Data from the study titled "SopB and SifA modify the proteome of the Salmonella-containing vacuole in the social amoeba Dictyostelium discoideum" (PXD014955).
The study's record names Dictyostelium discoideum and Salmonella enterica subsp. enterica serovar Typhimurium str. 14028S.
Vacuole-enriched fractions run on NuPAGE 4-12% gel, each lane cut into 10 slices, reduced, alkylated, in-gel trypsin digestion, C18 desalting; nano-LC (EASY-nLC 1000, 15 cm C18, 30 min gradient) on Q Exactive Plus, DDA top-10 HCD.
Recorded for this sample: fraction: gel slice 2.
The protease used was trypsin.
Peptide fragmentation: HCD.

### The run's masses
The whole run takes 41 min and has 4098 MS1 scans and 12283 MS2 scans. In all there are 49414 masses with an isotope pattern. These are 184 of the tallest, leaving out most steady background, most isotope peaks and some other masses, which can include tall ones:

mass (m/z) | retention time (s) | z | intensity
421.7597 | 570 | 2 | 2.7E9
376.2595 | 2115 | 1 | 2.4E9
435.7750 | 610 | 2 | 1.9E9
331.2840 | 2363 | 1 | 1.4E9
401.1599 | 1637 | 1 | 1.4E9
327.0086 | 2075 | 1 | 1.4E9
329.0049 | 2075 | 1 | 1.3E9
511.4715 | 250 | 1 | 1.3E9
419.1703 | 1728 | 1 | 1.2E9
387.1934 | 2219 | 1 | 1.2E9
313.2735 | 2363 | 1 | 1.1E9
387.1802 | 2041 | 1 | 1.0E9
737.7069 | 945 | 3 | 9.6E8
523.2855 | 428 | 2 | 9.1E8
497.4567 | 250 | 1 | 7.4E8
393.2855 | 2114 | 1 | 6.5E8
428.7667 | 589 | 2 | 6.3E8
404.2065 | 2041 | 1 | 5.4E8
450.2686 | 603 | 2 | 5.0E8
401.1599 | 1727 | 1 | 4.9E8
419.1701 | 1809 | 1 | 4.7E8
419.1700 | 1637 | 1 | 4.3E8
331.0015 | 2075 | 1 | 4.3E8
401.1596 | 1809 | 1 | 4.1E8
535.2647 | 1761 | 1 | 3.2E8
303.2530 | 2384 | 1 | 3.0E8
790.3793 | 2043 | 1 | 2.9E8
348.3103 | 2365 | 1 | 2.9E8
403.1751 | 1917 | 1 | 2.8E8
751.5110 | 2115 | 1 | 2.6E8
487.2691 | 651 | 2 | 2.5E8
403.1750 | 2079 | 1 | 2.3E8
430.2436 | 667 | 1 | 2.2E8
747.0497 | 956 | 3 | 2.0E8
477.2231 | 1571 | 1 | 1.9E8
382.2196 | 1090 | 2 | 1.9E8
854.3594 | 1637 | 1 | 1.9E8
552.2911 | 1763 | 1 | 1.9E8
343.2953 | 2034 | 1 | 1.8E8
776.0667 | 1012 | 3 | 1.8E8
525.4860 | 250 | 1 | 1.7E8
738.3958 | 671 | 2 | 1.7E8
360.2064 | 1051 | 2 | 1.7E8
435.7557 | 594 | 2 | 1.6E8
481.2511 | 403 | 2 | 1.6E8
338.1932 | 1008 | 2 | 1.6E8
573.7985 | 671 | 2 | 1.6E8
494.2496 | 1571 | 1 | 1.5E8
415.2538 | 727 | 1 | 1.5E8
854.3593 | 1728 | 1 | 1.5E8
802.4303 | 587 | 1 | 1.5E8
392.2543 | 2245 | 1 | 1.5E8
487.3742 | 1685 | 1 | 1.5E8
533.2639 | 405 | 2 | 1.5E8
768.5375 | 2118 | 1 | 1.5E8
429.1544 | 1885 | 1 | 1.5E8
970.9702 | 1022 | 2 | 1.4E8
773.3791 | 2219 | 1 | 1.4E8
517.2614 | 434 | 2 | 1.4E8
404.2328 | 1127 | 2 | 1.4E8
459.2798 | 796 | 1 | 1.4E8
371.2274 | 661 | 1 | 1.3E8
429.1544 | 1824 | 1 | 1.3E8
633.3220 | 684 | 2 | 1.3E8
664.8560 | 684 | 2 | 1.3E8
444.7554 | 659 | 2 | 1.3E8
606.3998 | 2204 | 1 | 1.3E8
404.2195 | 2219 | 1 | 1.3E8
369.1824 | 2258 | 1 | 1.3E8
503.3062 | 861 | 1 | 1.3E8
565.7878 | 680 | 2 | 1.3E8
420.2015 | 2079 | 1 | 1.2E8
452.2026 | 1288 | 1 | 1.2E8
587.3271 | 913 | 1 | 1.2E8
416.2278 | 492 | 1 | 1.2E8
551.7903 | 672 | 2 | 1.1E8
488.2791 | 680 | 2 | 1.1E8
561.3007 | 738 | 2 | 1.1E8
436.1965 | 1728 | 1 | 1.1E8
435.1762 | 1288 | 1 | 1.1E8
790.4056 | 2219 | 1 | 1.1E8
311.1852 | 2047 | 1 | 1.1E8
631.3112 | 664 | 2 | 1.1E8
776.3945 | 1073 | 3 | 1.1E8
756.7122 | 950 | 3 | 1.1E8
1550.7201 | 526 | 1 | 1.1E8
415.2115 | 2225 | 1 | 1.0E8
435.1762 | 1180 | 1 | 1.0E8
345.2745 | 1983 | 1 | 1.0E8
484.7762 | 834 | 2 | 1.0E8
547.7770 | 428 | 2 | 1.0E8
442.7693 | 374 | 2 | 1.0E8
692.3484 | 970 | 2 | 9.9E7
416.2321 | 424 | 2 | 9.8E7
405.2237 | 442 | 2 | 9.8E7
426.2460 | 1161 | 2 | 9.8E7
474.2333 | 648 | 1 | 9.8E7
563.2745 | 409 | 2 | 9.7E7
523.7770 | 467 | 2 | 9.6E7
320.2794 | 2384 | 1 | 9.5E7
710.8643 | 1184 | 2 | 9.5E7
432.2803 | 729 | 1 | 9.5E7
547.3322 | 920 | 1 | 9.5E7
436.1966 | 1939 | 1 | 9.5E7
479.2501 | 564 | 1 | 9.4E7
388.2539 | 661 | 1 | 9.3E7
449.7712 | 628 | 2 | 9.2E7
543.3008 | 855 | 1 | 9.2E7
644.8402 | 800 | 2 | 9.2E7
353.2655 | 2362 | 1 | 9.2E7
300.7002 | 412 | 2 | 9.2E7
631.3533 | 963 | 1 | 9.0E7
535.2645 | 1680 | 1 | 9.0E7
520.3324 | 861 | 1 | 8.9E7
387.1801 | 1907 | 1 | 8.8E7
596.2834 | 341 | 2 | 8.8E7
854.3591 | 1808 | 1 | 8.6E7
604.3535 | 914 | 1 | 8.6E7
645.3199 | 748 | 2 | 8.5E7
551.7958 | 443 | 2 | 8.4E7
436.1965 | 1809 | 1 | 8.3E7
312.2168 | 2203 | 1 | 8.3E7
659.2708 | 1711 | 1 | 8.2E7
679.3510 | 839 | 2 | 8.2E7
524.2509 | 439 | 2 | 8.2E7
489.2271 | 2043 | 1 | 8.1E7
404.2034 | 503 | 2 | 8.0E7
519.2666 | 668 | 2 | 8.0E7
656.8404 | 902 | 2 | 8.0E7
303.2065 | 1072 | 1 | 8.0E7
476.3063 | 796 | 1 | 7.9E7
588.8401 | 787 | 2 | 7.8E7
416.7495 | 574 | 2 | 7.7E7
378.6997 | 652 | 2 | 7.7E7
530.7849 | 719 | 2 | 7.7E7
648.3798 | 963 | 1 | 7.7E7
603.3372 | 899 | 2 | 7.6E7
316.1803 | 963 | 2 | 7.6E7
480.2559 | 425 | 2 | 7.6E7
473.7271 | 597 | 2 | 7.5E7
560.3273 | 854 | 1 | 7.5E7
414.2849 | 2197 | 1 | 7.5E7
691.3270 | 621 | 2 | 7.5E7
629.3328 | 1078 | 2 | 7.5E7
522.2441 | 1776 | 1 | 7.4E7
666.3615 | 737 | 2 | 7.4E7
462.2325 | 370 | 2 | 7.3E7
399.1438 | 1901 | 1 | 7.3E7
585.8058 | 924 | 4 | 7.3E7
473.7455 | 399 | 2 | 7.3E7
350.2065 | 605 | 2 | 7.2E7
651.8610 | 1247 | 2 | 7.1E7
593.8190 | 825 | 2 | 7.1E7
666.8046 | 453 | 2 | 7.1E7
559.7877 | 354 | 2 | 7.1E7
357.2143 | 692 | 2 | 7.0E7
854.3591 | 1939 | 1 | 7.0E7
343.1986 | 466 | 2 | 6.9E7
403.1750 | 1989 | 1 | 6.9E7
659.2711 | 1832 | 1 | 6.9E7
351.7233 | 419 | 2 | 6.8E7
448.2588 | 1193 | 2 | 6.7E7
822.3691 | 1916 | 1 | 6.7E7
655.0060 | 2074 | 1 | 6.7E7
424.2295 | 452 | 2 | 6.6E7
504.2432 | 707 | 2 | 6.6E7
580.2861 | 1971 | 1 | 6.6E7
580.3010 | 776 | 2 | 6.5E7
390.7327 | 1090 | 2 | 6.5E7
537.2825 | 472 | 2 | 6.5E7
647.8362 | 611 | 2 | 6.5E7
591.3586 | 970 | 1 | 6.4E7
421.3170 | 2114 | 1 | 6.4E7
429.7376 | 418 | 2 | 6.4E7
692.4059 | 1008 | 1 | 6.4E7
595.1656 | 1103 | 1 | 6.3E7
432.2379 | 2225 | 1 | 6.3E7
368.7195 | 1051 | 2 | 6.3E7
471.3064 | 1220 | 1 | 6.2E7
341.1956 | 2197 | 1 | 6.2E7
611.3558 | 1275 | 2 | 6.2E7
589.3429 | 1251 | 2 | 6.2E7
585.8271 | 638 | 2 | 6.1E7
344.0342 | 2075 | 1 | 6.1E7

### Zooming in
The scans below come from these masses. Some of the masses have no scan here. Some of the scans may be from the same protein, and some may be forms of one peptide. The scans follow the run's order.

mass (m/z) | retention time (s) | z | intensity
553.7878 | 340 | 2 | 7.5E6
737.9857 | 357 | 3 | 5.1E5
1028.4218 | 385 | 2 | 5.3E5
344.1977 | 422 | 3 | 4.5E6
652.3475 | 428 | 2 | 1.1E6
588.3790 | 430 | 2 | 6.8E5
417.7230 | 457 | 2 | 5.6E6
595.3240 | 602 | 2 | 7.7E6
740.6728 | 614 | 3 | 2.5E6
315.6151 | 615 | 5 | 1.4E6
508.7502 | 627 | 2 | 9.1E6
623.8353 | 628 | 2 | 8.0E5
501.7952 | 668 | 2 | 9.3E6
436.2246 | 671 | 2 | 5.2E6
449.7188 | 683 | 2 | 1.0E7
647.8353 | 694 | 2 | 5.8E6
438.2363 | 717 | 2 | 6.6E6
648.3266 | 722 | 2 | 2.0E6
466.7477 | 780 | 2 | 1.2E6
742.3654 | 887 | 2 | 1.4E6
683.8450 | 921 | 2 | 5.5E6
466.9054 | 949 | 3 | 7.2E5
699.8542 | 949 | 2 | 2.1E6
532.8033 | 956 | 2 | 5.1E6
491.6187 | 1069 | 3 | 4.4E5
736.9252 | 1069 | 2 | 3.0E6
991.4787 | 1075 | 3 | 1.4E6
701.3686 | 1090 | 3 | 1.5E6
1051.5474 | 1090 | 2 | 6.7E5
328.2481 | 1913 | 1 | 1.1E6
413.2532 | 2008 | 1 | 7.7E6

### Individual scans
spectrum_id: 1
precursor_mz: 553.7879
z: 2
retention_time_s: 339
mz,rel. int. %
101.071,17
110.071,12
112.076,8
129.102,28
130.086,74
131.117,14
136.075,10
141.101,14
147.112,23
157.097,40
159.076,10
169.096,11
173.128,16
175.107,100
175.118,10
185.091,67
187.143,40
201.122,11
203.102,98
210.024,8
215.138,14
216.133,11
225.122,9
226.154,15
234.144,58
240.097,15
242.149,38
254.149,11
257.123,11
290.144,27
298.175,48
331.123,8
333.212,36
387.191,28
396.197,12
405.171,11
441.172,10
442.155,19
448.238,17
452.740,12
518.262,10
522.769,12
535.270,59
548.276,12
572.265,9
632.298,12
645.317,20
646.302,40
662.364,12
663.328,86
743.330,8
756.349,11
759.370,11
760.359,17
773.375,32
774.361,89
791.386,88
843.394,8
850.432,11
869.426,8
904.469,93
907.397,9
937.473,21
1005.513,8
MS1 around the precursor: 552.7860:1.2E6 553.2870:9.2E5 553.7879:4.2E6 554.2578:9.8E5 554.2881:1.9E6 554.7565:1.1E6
Match: TTIQQSDVSK - confident
Source protein: Myosin-I heavy chain (myoI, Q9U1M8)
Labelled peaks: y_1 147.112, y_2 234.144, y_3 333.212, y_4 448.238, y_5 535.270, y_6 663.328, y_7 791.386, y_7^2 396.197, y_8 904.469, y_8^2 452.740, y_9 1005.513, b_2 203.102, b_7 774.361, y_1-H2O 129.102, y_1-NH3 130.086, y_2-H2O 216.133, y_6-H2O 645.317, y_6-NH3 646.302, y_7-H2O 773.375, y_7-H2O^2 387.191, b_2-H2O 185.091, b_3-H2O 298.175, b_7-H2O 756.349, a_2 175.107, int(TI-CO) 187.143, int(TI) 215.138, int(IQ) 242.149, int(QQ) 257.123, int(QSD) 331.123, imm. Q 101.071

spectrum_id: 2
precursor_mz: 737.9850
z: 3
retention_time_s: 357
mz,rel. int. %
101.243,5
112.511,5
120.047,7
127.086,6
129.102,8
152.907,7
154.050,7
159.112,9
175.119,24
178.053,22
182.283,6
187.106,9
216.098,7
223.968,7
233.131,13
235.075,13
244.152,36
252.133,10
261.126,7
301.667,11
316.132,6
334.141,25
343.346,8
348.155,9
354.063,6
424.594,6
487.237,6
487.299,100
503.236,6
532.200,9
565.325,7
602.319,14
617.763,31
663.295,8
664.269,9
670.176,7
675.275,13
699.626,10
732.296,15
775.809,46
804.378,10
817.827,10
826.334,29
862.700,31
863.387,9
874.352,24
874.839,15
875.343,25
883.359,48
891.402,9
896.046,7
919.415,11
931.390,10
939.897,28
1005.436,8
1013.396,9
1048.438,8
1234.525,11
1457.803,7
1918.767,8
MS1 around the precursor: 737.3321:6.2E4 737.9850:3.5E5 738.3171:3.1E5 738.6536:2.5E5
Match: VSM(ox)LNTSNDGGDNSSDDPSKR - confident
Source protein: Myosin-I heavy chain (myoI, Q9U1M8)
Labelled peaks: y_1 175.119, y_4 487.299, y_4^2 244.152, y_5 602.319, y_5^2 301.667, y_7 804.378, y_8 891.402, y_9 1005.436, y_9^2 503.236, y_12 1234.525, y_12^2 617.763, y_13^2 675.275, y_14^2 732.296, y_15^2 775.809, y_16^2 826.334, y_17^2 883.359, y_18^2 939.897, b_2 187.106, b_3 334.141, b_8 863.387, y_16-NH3^2 817.827, y_17-H2O^2 874.352, y_17-NH3^2 874.839, y_18-NH3^2 931.390, b_3-H2O 316.132, a_2 159.112, int(NT) 216.098, int(M(ox)L-CO) 233.131, int(SM(ox)) 235.075, int(M(ox)L) 261.126, int(SM(ox)L) 348.155, y_17-NH3^2 M+1 875.343

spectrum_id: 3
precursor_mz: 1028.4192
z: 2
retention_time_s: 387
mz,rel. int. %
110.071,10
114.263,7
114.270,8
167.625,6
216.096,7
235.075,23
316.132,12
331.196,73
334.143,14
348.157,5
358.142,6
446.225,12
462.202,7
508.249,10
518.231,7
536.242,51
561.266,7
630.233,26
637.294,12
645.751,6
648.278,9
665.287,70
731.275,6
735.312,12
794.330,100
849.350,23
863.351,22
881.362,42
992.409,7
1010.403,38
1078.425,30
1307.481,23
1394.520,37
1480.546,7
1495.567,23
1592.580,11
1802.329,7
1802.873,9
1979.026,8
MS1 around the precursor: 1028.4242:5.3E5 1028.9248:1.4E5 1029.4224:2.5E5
Compared with scan 2, the neutral mass is about 156.11 Da lighter. The peaks in common include that scan's b_3. Shifted by that mass: that scan's y_4 to 331.196 (y_3 here), y_7 to 648.278 (y_6 here), y_12 to 1078.425 (y_11 here).
Match: VSM(ox)LNTSNDGGDNSSDDPSK - confident
Source protein: Myosin-I heavy chain (myoI, Q9U1M8)
Labelled peaks: y_3 331.196, y_4 446.225, y_6 648.278, y_7 735.312, y_8 849.350, y_11 1078.425, y_13 1307.481, y_14 1394.520, b_3 334.143, b_5 561.266, b_15 1495.567, y_16-NH3 1592.580, b_3-H2O 316.132, int(SM(ox)L) 348.157, int(SM(ox)LN) 462.202

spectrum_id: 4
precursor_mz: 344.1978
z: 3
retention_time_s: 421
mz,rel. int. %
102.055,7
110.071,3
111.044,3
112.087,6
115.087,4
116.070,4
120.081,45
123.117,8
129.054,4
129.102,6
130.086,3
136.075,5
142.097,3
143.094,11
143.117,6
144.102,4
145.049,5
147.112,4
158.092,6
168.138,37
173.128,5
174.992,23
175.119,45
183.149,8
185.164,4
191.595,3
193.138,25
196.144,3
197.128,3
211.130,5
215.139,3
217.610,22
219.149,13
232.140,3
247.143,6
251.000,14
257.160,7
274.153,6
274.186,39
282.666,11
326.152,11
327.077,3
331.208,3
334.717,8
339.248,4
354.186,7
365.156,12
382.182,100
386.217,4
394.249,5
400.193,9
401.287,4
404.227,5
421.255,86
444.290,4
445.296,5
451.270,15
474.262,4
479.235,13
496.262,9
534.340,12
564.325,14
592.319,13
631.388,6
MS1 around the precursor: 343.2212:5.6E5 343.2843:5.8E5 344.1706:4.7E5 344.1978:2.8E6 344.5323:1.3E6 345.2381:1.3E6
Match: ENRPIFVR - confident
Source protein: Myosin-I heavy chain (myoI, Q9U1M8)
Labelled peaks: y_1 175.119, y_2 274.186, y_3 421.255, y_3^2 211.130, y_4 534.340, y_5 631.388, y_6^2 394.249, y_7^2 451.270, b_3 400.193, y_1-NH3 158.092, y_2-NH3 257.160, y_3-NH3 404.227, b_3-H2O 382.182, b_3-H2O^2 191.595, b_4-H2O 479.235, b_5-H2O 592.319, a_1 102.055, int(FV-CO) 219.149, int(FV) 247.143, imm. R-NH3 112.087, imm. F 120.081

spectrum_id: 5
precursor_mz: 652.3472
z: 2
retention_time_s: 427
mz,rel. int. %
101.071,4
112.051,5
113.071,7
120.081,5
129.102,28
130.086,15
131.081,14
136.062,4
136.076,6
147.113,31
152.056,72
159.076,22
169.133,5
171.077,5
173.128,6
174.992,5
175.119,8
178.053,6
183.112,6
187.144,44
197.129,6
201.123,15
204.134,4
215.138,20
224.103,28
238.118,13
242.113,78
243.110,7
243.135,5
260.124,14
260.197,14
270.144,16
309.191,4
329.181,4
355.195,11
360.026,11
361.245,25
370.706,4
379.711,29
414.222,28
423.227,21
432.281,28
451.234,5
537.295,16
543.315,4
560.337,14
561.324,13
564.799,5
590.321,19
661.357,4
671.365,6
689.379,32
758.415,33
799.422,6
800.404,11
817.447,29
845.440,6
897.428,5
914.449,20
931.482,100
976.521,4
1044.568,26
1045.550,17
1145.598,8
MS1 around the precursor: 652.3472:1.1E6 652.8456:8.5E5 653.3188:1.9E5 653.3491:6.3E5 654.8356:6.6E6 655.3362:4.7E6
Match: ASTLNQQ(deam)QATLK - tentative; or ASTLNQQQ(deam)ATLK - tentative
Too few site-determining ions to place the modification firmly.
Source protein: Myosin-I heavy chain (myoI, Q9U1M8)
Labelled peaks, taking the likeliest candidate: y_1 147.113, y_2 260.197, y_3 361.245, y_4 432.281, y_5 560.337, y_6 689.379, y_7 817.447, y_8 931.482, y_9 1044.568, y_10 1145.598, b_2 159.076, b_3 260.124, y_1-H2O 129.102, y_1-NH3 130.086, y_5-NH3 543.315, y_6-H2O 671.365, y_7-H2O 799.422, y_7-NH3 800.404, y_8-NH3 914.449, y_10-NH3^2 564.799, b_3-H2O 242.113, b_4-H2O 355.195, a_2 131.081, int(TL-CO) 187.144, int(TL-H2O) 197.129, int(TL) 215.138, int(NQ) 243.110, int(TLN) 329.181, imm. Q 101.071

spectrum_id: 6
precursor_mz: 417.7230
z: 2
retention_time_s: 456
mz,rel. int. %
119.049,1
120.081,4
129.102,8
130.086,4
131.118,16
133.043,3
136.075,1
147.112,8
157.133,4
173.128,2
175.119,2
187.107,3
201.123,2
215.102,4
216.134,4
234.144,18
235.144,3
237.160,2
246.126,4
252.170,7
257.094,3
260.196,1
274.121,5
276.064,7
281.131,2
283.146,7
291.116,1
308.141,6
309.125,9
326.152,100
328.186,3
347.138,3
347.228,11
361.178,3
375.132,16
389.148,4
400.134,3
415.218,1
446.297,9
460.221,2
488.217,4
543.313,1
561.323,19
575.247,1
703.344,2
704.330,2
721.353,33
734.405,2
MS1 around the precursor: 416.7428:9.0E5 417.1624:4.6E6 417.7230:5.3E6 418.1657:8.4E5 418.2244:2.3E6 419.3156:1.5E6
Match: LC(cam)DVLSK - confident
Source protein: Myosin-I heavy chain (myoI, Q9U1M8)
Labelled peaks: y_1 147.112, y_2 234.144, y_3 347.228, y_4 446.297, y_5 561.323, y_6 721.353, y_6^2 361.178, b_2 274.121, b_3 389.148, b_4 488.217, y_1-H2O 129.102, y_1-NH3 130.086, y_2-H2O 216.134, y_5-H2O 543.313, y_6-H2O 703.344, y_6-NH3 704.330, a_2 246.126, a_4 460.221, int(DVL) 328.186, int(C(cam)DV) 375.132, int(DVLS) 415.218, imm. C(cam) 133.043

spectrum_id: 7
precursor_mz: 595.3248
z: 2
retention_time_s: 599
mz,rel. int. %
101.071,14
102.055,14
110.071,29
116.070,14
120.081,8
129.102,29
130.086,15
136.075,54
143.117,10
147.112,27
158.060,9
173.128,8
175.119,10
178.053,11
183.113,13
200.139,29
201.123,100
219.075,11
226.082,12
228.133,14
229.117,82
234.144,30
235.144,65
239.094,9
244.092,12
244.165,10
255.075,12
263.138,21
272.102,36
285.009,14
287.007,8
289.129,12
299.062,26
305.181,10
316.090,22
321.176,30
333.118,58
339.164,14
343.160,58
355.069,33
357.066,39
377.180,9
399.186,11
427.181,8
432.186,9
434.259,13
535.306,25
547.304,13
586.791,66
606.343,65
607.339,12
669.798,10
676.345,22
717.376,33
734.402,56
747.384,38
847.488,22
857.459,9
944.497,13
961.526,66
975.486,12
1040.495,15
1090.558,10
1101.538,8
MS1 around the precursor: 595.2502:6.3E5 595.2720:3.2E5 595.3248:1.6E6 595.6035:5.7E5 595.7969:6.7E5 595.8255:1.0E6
Match: VENLQATLSSK - confident
Source protein: Myosin-I heavy chain (myoI, Q9U1M8)
Labelled peaks: y_1 147.112, y_2 234.144, y_3 321.176, y_4 434.259, y_5 535.306, y_6 606.343, y_7 734.402, y_8 847.488, y_9 961.526, b_2 229.117, b_3 343.160, y_1-H2O 129.102, y_1-NH3 130.086, y_7-NH3 717.376, y_9-NH3 944.497, a_2 201.123, int(NL-CO) 200.139, int(EN-H2O) 226.082, int(NL) 228.133, int(EN) 244.092, imm. Q 101.071, imm. E 102.055
Probably co-isolated: QSDLAEIEASK, 2+, precursor 595.80. Ions: y_3 305.181, y_5 547.304, y_6 676.345, y_7 747.384

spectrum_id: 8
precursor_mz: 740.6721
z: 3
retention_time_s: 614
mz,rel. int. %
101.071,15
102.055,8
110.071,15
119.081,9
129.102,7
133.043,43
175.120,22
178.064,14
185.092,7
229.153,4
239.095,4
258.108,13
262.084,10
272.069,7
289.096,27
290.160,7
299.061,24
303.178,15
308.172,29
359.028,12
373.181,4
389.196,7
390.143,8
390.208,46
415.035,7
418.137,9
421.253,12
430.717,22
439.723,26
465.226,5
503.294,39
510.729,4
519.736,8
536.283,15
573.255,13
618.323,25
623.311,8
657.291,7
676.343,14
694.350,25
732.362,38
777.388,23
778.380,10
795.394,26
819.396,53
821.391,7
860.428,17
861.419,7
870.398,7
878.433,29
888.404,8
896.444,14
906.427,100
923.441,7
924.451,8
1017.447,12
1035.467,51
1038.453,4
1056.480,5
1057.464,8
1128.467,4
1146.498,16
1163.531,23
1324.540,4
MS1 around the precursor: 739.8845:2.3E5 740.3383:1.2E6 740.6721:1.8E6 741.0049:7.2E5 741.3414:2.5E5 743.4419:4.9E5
Match: GLHIDSATTC(cam)QESSNDLSQR selected as M+1 - confident
Source protein: Myosin-I heavy chain (myoI, Q9U1M8)
Labelled peaks: y_1 175.120, y_2 303.178, y_3 390.208, y_4 503.294, y_5 618.323, y_6 732.362, y_7 819.396, y_8 906.427, y_9 1035.467, y_10 1163.531, b_3 308.172, b_4 421.253, b_5 536.283, b_6 623.311, b_7 694.350, b_8 795.394, b_9 896.444, b_10 1056.480, b_12^2 657.291, y_3-NH3 373.181, y_8-H2O 888.404, y_9-H2O 1017.447, y_10-NH3 1146.498, y_10-H2O^2 573.255, b_3-H2O 290.160, b_7-H2O 676.343, b_8-H2O 777.388, b_8-H2O^2 389.196, b_9-H2O 878.433, b_9-H2O^2 439.723, b_10-H2O 1038.453, b_10-H2O^2 519.736, int(QE) 258.108, int(TC(cam)) 262.084, int(C(cam)Q) 289.096, int(TC(cam)Q) 390.143, int(C(cam)QE) 418.137, imm. Q 101.071, imm. E 102.055, imm. H 110.071, imm. C(cam) 133.043

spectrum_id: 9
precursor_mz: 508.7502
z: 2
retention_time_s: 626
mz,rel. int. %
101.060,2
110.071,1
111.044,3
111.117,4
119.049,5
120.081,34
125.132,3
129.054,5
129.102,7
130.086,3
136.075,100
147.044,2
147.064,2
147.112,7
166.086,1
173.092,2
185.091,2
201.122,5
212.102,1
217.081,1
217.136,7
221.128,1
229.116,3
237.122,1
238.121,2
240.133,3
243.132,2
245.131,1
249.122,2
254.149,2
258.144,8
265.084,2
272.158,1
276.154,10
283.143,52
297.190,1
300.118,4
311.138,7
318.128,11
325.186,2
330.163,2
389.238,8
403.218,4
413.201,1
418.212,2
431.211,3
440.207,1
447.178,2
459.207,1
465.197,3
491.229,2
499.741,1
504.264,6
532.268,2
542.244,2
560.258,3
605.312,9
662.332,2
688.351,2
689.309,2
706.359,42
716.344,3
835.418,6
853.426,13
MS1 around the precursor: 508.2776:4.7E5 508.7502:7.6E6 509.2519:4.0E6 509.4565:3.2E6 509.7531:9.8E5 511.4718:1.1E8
Match: YFTTDIEK - confident
Source protein: Myosin-I heavy chain (myoI, Q9U1M8)
Labelled peaks: y_1 147.112, y_2 276.154, y_3 389.238, y_4 504.264, y_5 605.312, y_6 706.359, y_7 853.426, b_2 311.138, y_1-H2O 129.102, y_1-NH3 130.086, y_2-H2O 258.144, y_6-H2O 688.351, y_7-H2O 835.418, y_7-H2O^2 418.212, a_2 283.143, p-H2O^2 499.741, int(DI-CO) 201.122, int(TD) 217.081, int(FT-CO) 221.128, int(DI) 229.116, int(IE) 243.132, int(FT) 249.122, int(TTD-H2O) 300.118, int(TTD) 318.128, int(TDI) 330.163, int(TTDI) 431.211, int(TDIE) 459.207, int(FTTD) 465.197, imm. F 120.081, imm. Y 136.075

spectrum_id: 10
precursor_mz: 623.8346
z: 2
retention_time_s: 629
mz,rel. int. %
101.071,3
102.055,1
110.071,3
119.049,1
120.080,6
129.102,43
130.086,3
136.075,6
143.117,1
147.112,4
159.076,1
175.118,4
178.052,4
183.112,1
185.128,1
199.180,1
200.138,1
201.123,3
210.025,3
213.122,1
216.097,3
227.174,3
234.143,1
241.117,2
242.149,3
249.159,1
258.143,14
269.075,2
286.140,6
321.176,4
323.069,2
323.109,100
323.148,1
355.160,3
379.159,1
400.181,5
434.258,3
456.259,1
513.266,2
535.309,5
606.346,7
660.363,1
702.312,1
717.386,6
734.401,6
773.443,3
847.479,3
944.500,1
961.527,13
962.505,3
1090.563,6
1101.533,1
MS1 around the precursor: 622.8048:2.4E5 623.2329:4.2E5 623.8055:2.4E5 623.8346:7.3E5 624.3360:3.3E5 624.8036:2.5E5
Against scan 7, the neutral mass is about 57.02 Da heavier. The peaks in common include that scan's y_2, y_3, y_4, y_5, y_6, y_7, y_8 and y_9. Shifted by that mass: scan 7's b_2 to 286.140, b_3 to 400.181.
Match: (cam)-VENLQATLSSK - leaning; or VE(cam)NLQATLSSK - doubtful
Too few site-determining ions to place the modification firmly.
Source protein: Myosin-I heavy chain (myoI, Q9U1M8)
Labelled peaks, taking the likeliest candidate: y_1 147.112, y_2 234.143, y_3 321.176, y_4 434.258, y_5 535.309, y_6 606.346, y_7 734.401, y_8 847.479, y_9 961.527, y_10 1090.563, b_2 286.140, b_3 400.181, b_4 513.266, y_1-NH3 130.086, y_7-NH3 717.386, y_9-NH3 944.500, a_1 129.102, a_2 258.143, int(LS-H2O) 183.112, int(LS) 201.123, int(LQ) 242.149, imm. Q 101.071, imm. E 102.055

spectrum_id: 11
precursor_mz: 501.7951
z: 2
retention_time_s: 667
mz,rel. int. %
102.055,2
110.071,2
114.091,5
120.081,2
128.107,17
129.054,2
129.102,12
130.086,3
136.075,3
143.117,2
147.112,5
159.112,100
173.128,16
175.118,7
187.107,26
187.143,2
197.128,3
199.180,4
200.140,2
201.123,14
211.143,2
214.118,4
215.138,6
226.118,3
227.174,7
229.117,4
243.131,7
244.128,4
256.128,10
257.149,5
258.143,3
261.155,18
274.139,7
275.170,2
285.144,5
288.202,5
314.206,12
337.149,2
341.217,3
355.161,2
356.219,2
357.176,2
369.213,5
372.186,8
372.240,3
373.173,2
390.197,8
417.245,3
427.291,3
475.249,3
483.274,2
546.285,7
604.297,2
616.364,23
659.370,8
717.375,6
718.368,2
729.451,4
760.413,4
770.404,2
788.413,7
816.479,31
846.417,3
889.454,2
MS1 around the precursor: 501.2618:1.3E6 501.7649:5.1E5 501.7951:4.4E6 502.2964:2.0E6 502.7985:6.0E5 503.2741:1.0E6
Match: SVSIILENK - confident
Source protein: Myosin-I heavy chain (myoI, Q9U1M8)
Labelled peaks: y_1 147.112, y_2 261.155, y_3 390.197, y_5 616.364, y_6 729.451, y_7 816.479, b_2 187.107, b_3 274.139, y_1-H2O 129.102, y_1-NH3 130.086, y_2-NH3 244.128, y_3-H2O 372.186, y_3-NH3 373.173, y_6-H2O^2 356.219, b_3-H2O 256.128, b_4-H2O 369.213, a_2 159.112, int(SI-CO) 173.128, int(II-CO) 199.180, int(SI) 201.123, int(LE-CO) 215.138, int(II) 227.174, int(LE) 243.131, int(SII) 314.206, int(LEN) 357.176, int(SIIL) 427.291, imm. E 102.055

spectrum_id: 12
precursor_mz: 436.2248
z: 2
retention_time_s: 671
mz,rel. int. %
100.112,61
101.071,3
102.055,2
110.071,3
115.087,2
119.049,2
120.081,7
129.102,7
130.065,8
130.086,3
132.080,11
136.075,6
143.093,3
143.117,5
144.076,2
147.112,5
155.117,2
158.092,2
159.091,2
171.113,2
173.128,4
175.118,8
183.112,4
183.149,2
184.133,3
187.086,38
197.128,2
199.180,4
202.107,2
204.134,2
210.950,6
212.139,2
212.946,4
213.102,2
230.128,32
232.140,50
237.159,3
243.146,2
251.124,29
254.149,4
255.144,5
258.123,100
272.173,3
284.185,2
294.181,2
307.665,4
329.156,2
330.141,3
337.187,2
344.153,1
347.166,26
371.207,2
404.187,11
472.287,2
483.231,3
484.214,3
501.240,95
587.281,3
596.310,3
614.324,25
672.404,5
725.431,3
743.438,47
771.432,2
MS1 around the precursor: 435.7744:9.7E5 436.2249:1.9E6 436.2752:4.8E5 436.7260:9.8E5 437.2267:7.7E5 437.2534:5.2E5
Match: AWLPGN(deam)GR - confident
Source protein: Myosin-I heavy chain (myoI, Q9U1M8)
Labelled peaks: y_1 175.118, y_2 232.140, y_3 347.166, y_4 404.187, y_5 501.240, y_5^2 251.124, y_6 614.324, y_6^2 307.665, b_2 258.123, b_3 371.207, y_1-NH3 158.092, y_3-H2O 329.156, y_3-NH3 330.141, y_5-NH3 484.214, a_2 230.128, imm. W 159.091

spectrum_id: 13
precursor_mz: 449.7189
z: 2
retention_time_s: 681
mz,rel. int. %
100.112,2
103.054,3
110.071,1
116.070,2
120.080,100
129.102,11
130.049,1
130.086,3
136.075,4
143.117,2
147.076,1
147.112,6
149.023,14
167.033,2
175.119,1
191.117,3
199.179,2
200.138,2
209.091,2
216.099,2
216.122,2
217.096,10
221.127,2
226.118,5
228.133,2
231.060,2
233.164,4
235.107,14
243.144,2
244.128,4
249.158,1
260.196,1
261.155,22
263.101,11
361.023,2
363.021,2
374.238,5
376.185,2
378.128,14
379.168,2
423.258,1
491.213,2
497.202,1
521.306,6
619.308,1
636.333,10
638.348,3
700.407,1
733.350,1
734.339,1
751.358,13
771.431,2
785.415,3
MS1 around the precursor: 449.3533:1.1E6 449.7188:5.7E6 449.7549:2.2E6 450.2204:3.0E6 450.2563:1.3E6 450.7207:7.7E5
Match: FDDFINK - confident
Source protein: Myosin-I heavy chain (myoI, Q9U1M8)
Labelled peaks: y_1 147.112, y_2 261.155, y_3 374.238, y_4 521.306, y_5 636.333, y_6 751.358, y_6^2 376.185, b_2 263.101, b_3 378.128, y_1-H2O 129.102, y_1-NH3 130.086, y_2-H2O 243.144, y_2-NH3 244.128, y_5-NH3 619.308, y_6-H2O 733.350, y_6-NH3 734.339, a_2 235.107, int(IN-CO) 200.138, int(IN) 228.133, int(DD) 231.060, int(DDFI) 491.213, imm. F 120.080

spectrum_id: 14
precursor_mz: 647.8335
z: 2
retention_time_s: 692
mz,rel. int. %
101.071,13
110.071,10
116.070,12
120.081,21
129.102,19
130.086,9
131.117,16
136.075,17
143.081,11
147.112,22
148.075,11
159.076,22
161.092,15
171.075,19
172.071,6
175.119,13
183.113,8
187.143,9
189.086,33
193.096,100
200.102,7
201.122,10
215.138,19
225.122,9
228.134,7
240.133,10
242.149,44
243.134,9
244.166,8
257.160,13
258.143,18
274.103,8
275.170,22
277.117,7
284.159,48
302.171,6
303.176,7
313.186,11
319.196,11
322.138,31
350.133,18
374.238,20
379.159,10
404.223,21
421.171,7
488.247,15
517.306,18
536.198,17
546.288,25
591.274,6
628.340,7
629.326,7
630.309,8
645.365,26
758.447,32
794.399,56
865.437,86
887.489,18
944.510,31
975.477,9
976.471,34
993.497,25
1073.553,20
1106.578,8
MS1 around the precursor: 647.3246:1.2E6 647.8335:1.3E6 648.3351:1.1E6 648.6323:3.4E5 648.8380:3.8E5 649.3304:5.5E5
Match: STLQAFTGDVQK - confident
Source protein: Myosin-I heavy chain (myoI, Q9U1M8)
Labelled peaks: y_1 147.112, y_2 275.170, y_3 374.238, y_5 546.288, y_7 794.399, y_8 865.437, y_9 993.497, y_10 1106.578, b_2 189.086, b_3 302.171, y_1-H2O 129.102, y_1-NH3 130.086, y_2-H2O 257.160, y_2-NH3 258.143, y_6-H2O 629.326, y_6-NH3 630.309, y_9-H2O 975.477, y_9-NH3 976.471, y_9-H2O^2 488.247, b_2-H2O 171.075, b_3-H2O 284.159, a_2 161.092, int(TG) 159.076, int(TL-CO) 187.143, int(QA) 200.102, int(TL) 215.138, int(VQ) 228.134, int(LQ) 242.149, int(TGD) 274.103, int(LQA) 313.186, int(FTGD) 421.171, imm. Q 101.071, imm. F 120.081

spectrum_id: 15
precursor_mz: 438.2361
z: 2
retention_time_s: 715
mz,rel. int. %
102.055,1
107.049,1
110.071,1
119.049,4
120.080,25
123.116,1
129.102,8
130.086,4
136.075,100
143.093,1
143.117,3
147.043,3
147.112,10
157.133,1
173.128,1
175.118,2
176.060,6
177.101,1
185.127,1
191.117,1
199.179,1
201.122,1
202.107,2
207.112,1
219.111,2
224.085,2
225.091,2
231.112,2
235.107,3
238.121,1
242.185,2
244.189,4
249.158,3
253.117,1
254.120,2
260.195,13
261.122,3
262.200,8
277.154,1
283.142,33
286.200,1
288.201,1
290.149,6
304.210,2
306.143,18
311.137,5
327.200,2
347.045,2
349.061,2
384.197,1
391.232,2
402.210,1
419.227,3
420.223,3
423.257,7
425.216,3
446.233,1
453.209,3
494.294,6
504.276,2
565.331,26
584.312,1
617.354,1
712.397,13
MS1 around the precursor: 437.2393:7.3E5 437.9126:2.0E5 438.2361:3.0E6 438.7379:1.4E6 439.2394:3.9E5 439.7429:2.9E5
Match: YFAAYLK - confident
Source protein: Myosin-I heavy chain (myoI, Q9U1M8)
Labelled peaks: y_1 147.112, y_2 260.195, y_3 423.257, y_4 494.294, y_5 565.331, y_6 712.397, b_2 311.137, b_4 453.209, y_1-H2O 129.102, y_1-NH3 130.086, y_2-H2O 242.185, a_2 283.142, a_4 425.216, int(FA-CO) 191.117, int(AY-CO) 207.112, int(FA) 219.111, int(AY) 235.107, int(YL-CO) 249.158, int(YL) 277.154, int(FAA) 290.149, int(AAY) 306.143, int(AAYL) 419.227, imm. F 120.080, imm. Y 136.075

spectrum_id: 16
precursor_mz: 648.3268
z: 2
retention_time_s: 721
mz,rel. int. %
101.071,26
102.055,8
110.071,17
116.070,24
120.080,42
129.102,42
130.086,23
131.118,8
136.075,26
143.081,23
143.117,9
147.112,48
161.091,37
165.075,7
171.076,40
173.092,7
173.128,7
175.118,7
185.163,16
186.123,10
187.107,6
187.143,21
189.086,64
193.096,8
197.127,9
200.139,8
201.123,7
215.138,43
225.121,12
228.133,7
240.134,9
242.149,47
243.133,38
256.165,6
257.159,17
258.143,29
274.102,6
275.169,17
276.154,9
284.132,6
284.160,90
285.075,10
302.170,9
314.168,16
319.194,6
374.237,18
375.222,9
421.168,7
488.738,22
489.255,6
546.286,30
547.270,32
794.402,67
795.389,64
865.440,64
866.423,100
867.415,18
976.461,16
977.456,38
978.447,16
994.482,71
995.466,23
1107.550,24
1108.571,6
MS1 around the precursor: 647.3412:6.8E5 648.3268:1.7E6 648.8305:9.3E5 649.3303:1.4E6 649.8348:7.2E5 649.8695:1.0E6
Compared with scan 14, the neutral mass is about 0.99 Da heavier. The peaks in common include that scan's b_2, b_3, y_1, y_2, y_3, y_5, y_7 and y_8. Moved by the same mass: scan 14's y_9 to 994.482, y_10 to 1107.550.
Match: STLQ(deam)AFTGDVQK - leaning
Source protein: Myosin-I heavy chain (myoI, Q9U1M8), if the peptide is right
Labelled peaks: y_1 147.112, y_2 275.169, y_3 374.237, y_5 546.286, y_7 794.402, y_8 865.440, y_9 994.482, y_10 1107.550, b_2 189.086, b_3 302.170, y_1-H2O 129.102, y_1-NH3 130.086, y_2-H2O 257.159, y_2-NH3 258.143, y_9-H2O 976.461, y_9-NH3 977.456, y_9-H2O^2 488.738, b_2-H2O 171.076, b_3-H2O 284.160, a_2 161.091, int(TL-CO) 187.143, int(TL-H2O) 197.127, int(VQ-CO) 200.139, int(TL) 215.138, int(VQ) 228.133, int(LQ(deam)) 243.133, int(TGD) 274.102, int(LQ(deam)A) 314.168, int(FTGD) 421.168, imm. Q 101.071, imm. F 120.080

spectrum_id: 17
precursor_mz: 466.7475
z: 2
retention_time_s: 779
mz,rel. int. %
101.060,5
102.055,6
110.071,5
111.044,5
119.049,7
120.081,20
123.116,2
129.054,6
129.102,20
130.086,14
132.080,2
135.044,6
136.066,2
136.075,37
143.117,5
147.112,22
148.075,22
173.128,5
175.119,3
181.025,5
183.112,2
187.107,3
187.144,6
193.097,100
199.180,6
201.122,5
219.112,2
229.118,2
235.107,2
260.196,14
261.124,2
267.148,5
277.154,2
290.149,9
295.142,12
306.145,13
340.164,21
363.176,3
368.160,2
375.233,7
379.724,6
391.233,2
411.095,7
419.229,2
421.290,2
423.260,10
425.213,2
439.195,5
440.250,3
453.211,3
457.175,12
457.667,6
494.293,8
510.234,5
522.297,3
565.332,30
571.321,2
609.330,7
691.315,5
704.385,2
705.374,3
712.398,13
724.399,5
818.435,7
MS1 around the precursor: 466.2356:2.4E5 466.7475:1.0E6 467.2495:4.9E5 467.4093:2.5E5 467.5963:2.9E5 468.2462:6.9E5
Against scan 15, the neutral mass is about 57.02 Da heavier. The peaks in common include that scan's y_1, y_2, y_3, y_4, y_5 and y_6. Shifted by that mass: that scan's b_2 to 368.160, b_4 to 510.234.
Match: (cam)-YFAAYLK - fairly confident
Source protein: Myosin-I heavy chain (myoI, Q9U1M8)
Labelled peaks: y_1 147.112, y_2 260.196, y_3 423.260, y_4 494.293, y_5 565.332, y_6 712.398, b_2 368.160, b_3 439.195, b_4 510.234, y_1-H2O 129.102, y_1-NH3 130.086, a_1 193.097, a_2 340.164, int(FA) 219.112, int(AY) 235.107, int(YL) 277.154, int(FAA) 290.149, int(AAY) 306.145, int(AAYL) 419.229, int(FAAY) 453.211, imm. F 120.081, imm. Y 136.075

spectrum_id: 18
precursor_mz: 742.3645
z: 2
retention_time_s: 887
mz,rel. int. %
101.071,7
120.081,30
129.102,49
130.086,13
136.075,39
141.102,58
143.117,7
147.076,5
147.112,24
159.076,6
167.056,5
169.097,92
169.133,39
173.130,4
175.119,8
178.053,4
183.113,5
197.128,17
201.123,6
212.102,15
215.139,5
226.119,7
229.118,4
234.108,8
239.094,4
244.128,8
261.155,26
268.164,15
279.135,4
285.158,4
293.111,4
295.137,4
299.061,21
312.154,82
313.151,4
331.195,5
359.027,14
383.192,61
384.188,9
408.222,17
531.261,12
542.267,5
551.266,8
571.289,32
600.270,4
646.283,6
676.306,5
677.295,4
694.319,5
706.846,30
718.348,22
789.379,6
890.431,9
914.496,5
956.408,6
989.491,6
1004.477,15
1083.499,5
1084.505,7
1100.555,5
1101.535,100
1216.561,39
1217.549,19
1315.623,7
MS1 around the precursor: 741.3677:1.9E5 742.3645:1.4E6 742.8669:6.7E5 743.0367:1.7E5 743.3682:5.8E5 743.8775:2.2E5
Match: APVDPNTAFYFNK - confident
Source protein: Myosin-I heavy chain (myoI, Q9U1M8)
Labelled peaks: y_1 147.112, y_2 261.155, y_3 408.222, y_4 571.289, y_5 718.348, y_6 789.379, y_7 890.431, y_8 1004.477, y_9 1101.535, y_9^2 551.266, y_10 1216.561, y_11 1315.623, y_12^2 706.846, b_2 169.097, b_3 268.164, b_4 383.192, y_1-H2O 129.102, y_1-NH3 130.086, y_2-NH3 244.128, y_9-NH3 1084.505, y_9-H2O^2 542.267, y_10-NH3^2 600.270, a_2 141.102, int(PV-CO) 169.133, int(PV) 197.128, int(PN) 212.102, int(PNT-H2O) 295.137, int(PVD) 312.154, int(PNT) 313.151, int(PNTA) 384.188, int(PNTAFY) 694.319, imm. F 120.081, imm. Y 136.075

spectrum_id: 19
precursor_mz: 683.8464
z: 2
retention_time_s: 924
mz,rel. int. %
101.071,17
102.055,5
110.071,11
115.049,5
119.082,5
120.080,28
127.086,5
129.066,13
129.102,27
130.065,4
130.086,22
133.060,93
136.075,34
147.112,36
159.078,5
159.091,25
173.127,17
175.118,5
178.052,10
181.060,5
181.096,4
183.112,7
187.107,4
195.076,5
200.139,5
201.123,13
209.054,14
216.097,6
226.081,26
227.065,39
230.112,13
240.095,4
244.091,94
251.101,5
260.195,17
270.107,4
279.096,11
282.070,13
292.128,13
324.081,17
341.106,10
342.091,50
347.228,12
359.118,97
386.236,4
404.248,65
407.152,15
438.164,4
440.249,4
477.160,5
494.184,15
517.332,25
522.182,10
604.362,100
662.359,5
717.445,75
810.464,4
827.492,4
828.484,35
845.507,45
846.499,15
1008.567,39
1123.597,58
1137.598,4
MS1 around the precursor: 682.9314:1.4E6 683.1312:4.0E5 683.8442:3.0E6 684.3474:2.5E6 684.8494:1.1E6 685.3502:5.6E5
Match: DQDYQISIGSLK - confident
Source protein: Myosin-I heavy chain (myoI, Q9U1M8)
Labelled peaks: y_1 147.112, y_2 260.195, y_3 347.228, y_4 404.248, y_5 517.332, y_6 604.362, y_7 717.445, y_8 845.507, y_9 1008.567, y_10 1123.597, b_2 244.091, b_3 359.118, b_4 522.182, y_1-H2O 129.102, y_1-NH3 130.086, y_4-H2O 386.236, y_8-H2O 827.492, y_8-NH3 828.484, b_2-H2O 226.081, b_2-NH3 227.065, b_3-H2O 341.106, b_3-NH3 342.091, a_2 216.097, a_4 494.184, int(IS-CO) 173.127, int(IS-H2O) 183.112, int(IS) 201.123, int(DY-CO) 251.101, int(DY) 279.096, int(YQ) 292.128, int(QDY) 407.152, imm. Q 101.071, imm. Y 136.075

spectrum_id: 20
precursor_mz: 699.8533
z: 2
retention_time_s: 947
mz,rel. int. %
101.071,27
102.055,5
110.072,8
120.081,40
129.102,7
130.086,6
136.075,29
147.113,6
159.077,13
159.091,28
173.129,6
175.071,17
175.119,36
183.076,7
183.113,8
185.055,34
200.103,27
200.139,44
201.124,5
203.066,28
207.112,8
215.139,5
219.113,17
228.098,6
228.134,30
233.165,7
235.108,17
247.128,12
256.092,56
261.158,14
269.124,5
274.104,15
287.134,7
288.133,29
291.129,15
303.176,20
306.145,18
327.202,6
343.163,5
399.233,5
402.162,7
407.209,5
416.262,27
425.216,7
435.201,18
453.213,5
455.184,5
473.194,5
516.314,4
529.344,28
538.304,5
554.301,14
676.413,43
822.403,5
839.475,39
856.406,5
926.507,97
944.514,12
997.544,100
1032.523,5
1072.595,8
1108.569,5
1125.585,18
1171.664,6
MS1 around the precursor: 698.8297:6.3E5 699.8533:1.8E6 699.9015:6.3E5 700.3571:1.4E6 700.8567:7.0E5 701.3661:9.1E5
Match: DSAQASYFILQR - confident
Source protein: Myosin-I heavy chain (myoI, Q9U1M8)
Labelled peaks: y_1 175.119, y_2 303.176, y_3 416.262, y_4 529.344, y_5 676.413, y_6 839.475, y_7 926.507, y_8 997.544, b_2 203.066, b_3 274.104, b_4 402.162, b_5 473.194, y_3-NH3 399.233, y_9-NH3 1108.569, y_9-H2O^2 554.301, b_2-H2O 185.055, b_3-H2O 256.092, b_5-H2O 455.184, a_2 175.071, int(SA) 159.077, int(AQ) 200.103, int(FI-CO) 233.165, int(FI) 261.158, int(SAQ-H2O) 269.124, int(SAQ) 287.134, imm. Q 101.071, imm. F 120.081, imm. Y 136.075

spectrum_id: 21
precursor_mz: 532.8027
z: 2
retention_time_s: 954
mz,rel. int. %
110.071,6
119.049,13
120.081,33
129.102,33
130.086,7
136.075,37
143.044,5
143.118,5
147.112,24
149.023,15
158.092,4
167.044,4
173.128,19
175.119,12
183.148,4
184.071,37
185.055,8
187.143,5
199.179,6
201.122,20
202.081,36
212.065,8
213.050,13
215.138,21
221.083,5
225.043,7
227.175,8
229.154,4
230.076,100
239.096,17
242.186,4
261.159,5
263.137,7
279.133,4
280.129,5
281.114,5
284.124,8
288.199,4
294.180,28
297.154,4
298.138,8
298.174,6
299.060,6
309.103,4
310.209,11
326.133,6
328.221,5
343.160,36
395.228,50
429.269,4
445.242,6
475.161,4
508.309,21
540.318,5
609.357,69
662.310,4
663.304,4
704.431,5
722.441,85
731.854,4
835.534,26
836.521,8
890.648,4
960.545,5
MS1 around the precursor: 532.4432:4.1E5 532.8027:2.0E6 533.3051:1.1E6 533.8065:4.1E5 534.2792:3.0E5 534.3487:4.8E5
Match: NDIITITFK - confident
Source protein: Myosin-I heavy chain (myoI, Q9U1M8)
Labelled peaks: y_1 147.112, y_2 294.180, y_3 395.228, y_4 508.309, y_5 609.357, y_6 722.441, b_2 230.076, b_3 343.160, y_1-H2O 129.102, y_1-NH3 130.086, y_6-H2O 704.431, b_2-H2O 212.065, b_2-NH3 213.050, b_3-NH3 326.133, a_2 202.081, int(IT-CO) 187.143, int(II-CO) 199.179, int(IT) 215.138, int(II) 227.175, int(IIT) 328.221, int(ITIT) 429.269, imm. F 120.081

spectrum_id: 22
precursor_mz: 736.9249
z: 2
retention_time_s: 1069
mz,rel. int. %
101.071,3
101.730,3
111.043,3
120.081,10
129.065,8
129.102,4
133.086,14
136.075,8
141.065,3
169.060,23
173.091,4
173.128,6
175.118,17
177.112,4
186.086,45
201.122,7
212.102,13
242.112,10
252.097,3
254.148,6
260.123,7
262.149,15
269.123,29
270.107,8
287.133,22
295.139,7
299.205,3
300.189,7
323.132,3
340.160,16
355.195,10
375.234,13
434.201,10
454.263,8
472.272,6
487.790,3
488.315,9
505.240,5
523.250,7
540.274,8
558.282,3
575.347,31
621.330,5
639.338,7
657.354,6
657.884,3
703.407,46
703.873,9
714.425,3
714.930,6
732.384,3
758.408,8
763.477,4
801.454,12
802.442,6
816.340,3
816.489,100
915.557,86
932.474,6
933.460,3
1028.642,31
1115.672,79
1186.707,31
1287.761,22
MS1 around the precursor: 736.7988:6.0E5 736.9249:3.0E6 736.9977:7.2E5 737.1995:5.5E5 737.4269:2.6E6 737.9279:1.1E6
Match: GQTASLVIQSIISR - confident
Source protein: Myosin-I heavy chain (myoI, Q9U1M8)
Labelled peaks: y_1 175.118, y_2 262.149, y_3 375.234, y_4 488.315, y_5 575.347, y_6 703.407, y_7 816.489, y_8 915.557, y_9 1028.642, y_10 1115.672, y_11 1186.707, y_12 1287.761, b_2 186.086, b_3 287.133, b_6 558.282, b_7 657.354, b_2-NH3 169.060, b_3-H2O 269.123, b_3-NH3 270.107, b_4-H2O 340.160, b_6-H2O 540.274, b_7-H2O 639.338, int(TA) 173.091, int(SL-CO) 173.128, int(SL) 201.122, int(TAS-H2O) 242.112, int(TAS) 260.123, int(SLV) 300.189, imm. Q 101.071

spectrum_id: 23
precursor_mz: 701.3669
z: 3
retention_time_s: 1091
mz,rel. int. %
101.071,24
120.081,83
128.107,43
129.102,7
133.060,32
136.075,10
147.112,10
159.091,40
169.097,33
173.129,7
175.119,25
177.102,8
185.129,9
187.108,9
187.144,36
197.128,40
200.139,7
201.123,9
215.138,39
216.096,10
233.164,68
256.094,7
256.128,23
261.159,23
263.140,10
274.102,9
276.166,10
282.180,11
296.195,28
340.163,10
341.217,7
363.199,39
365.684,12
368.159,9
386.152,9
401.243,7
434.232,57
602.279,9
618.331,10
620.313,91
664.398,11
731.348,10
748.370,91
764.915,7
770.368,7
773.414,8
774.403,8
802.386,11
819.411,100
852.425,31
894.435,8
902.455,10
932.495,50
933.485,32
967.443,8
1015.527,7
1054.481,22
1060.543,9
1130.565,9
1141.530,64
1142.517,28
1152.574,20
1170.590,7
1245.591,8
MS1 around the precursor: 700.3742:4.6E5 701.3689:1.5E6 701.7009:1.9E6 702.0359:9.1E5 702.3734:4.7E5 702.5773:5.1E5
Match: LTVSPAIGTDSQLAQWASTR - confident
Source protein: Myosin-I heavy chain (myoI, Q9U1M8)
Labelled peaks: y_1 175.119, y_2 276.166, y_3 363.199, y_4 434.232, y_5 620.313, y_6 748.370, y_7 819.411, y_8 932.495, y_9 1060.543, b_2 215.138, b_4 401.243, b_12 1170.590, y_6-NH3 731.348, y_6-H2O^2 365.684, y_7-NH3 802.386, y_10-NH3 1130.565, y_11-NH3 1245.591, b_2-H2O 197.128, b_3-H2O 296.195, b_7-H2O 664.398, b_12-H2O 1152.574, a_2 187.144, int(PA) 169.097, int(TV-CO) 173.129, int(AI) 185.129, int(VS) 187.108, int(TV) 201.123, int(SQ) 216.096, int(GTD-H2O) 256.094, int(SPA) 256.128, int(GTD) 274.102, int(PAI) 282.180, imm. Q 101.071, imm. W 159.091

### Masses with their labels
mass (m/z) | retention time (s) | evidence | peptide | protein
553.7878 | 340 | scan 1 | TTIQQSDVSK | myoI
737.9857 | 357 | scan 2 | VSM(ox)LNTSNDGGDNSSDDPSKR | myoI
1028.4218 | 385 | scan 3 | VSM(ox)LNTSNDGGDNSSDDPSK | myoI
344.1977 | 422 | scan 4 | ENRPIFVR | myoI
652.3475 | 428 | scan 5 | ASTLNQQ(deam)QATLK (site uncertain) | myoI
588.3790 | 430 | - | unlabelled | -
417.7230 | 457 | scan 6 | LC(cam)DVLSK | myoI
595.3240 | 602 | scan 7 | VENLQATLSSK | myoI
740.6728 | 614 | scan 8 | GLHIDSATTC(cam)QESSNDLSQR selected as M+1 | myoI
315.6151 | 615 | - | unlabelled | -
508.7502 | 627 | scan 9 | YFTTDIEK | myoI
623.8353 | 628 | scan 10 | (cam)-VENLQATLSSK (site uncertain) | myoI
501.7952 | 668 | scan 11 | SVSIILENK | myoI
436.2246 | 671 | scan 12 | AWLPGN(deam)GR | myoI
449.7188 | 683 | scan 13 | FDDFINK | myoI
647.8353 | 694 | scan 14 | STLQAFTGDVQK | myoI
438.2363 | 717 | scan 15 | YFAAYLK | myoI
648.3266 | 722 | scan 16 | STLQ(deam)AFTGDVQK (uncertain) | myoI, if the peptide is right
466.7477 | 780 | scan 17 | (cam)-YFAAYLK | myoI
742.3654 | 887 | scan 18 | APVDPNTAFYFNK | myoI
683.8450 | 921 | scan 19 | DQDYQISIGSLK | myoI
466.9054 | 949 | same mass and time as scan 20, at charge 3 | DSAQASYFILQR | myoI
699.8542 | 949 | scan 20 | DSAQASYFILQR | myoI
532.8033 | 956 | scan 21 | NDIITITFK | myoI
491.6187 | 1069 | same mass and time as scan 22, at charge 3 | GQTASLVIQSIISR | myoI
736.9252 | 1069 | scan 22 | GQTASLVIQSIISR | myoI
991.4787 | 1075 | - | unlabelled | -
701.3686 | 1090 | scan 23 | LTVSPAIGTDSQLAQWASTR | myoI
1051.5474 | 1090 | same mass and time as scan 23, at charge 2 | LTVSPAIGTDSQLAQWASTR | myoI
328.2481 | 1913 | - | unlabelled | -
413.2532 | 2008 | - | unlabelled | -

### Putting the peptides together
- Scans 1, 2, 3, 4, 5, 6, 7, 8, 9, 10, 11, 12, 13, 14, 15, 17, 18, 19, 20, 21, 22 and 23: 20 peptides of Myosin-I heavy chain (myoI, Q9U1M8). These scans cover residues 1262-1278, 1282-1293, 1314-1321, 1331-1350, 1381-1398, 1448-1459, 1473-1480, 1483-1490, 1493-1499, 1584-1604, 1642-1650, 1823-1863, 1870-1881, 1884-1896 and 1933-1946 of its 2357 residues. Scan 16 may belong here too.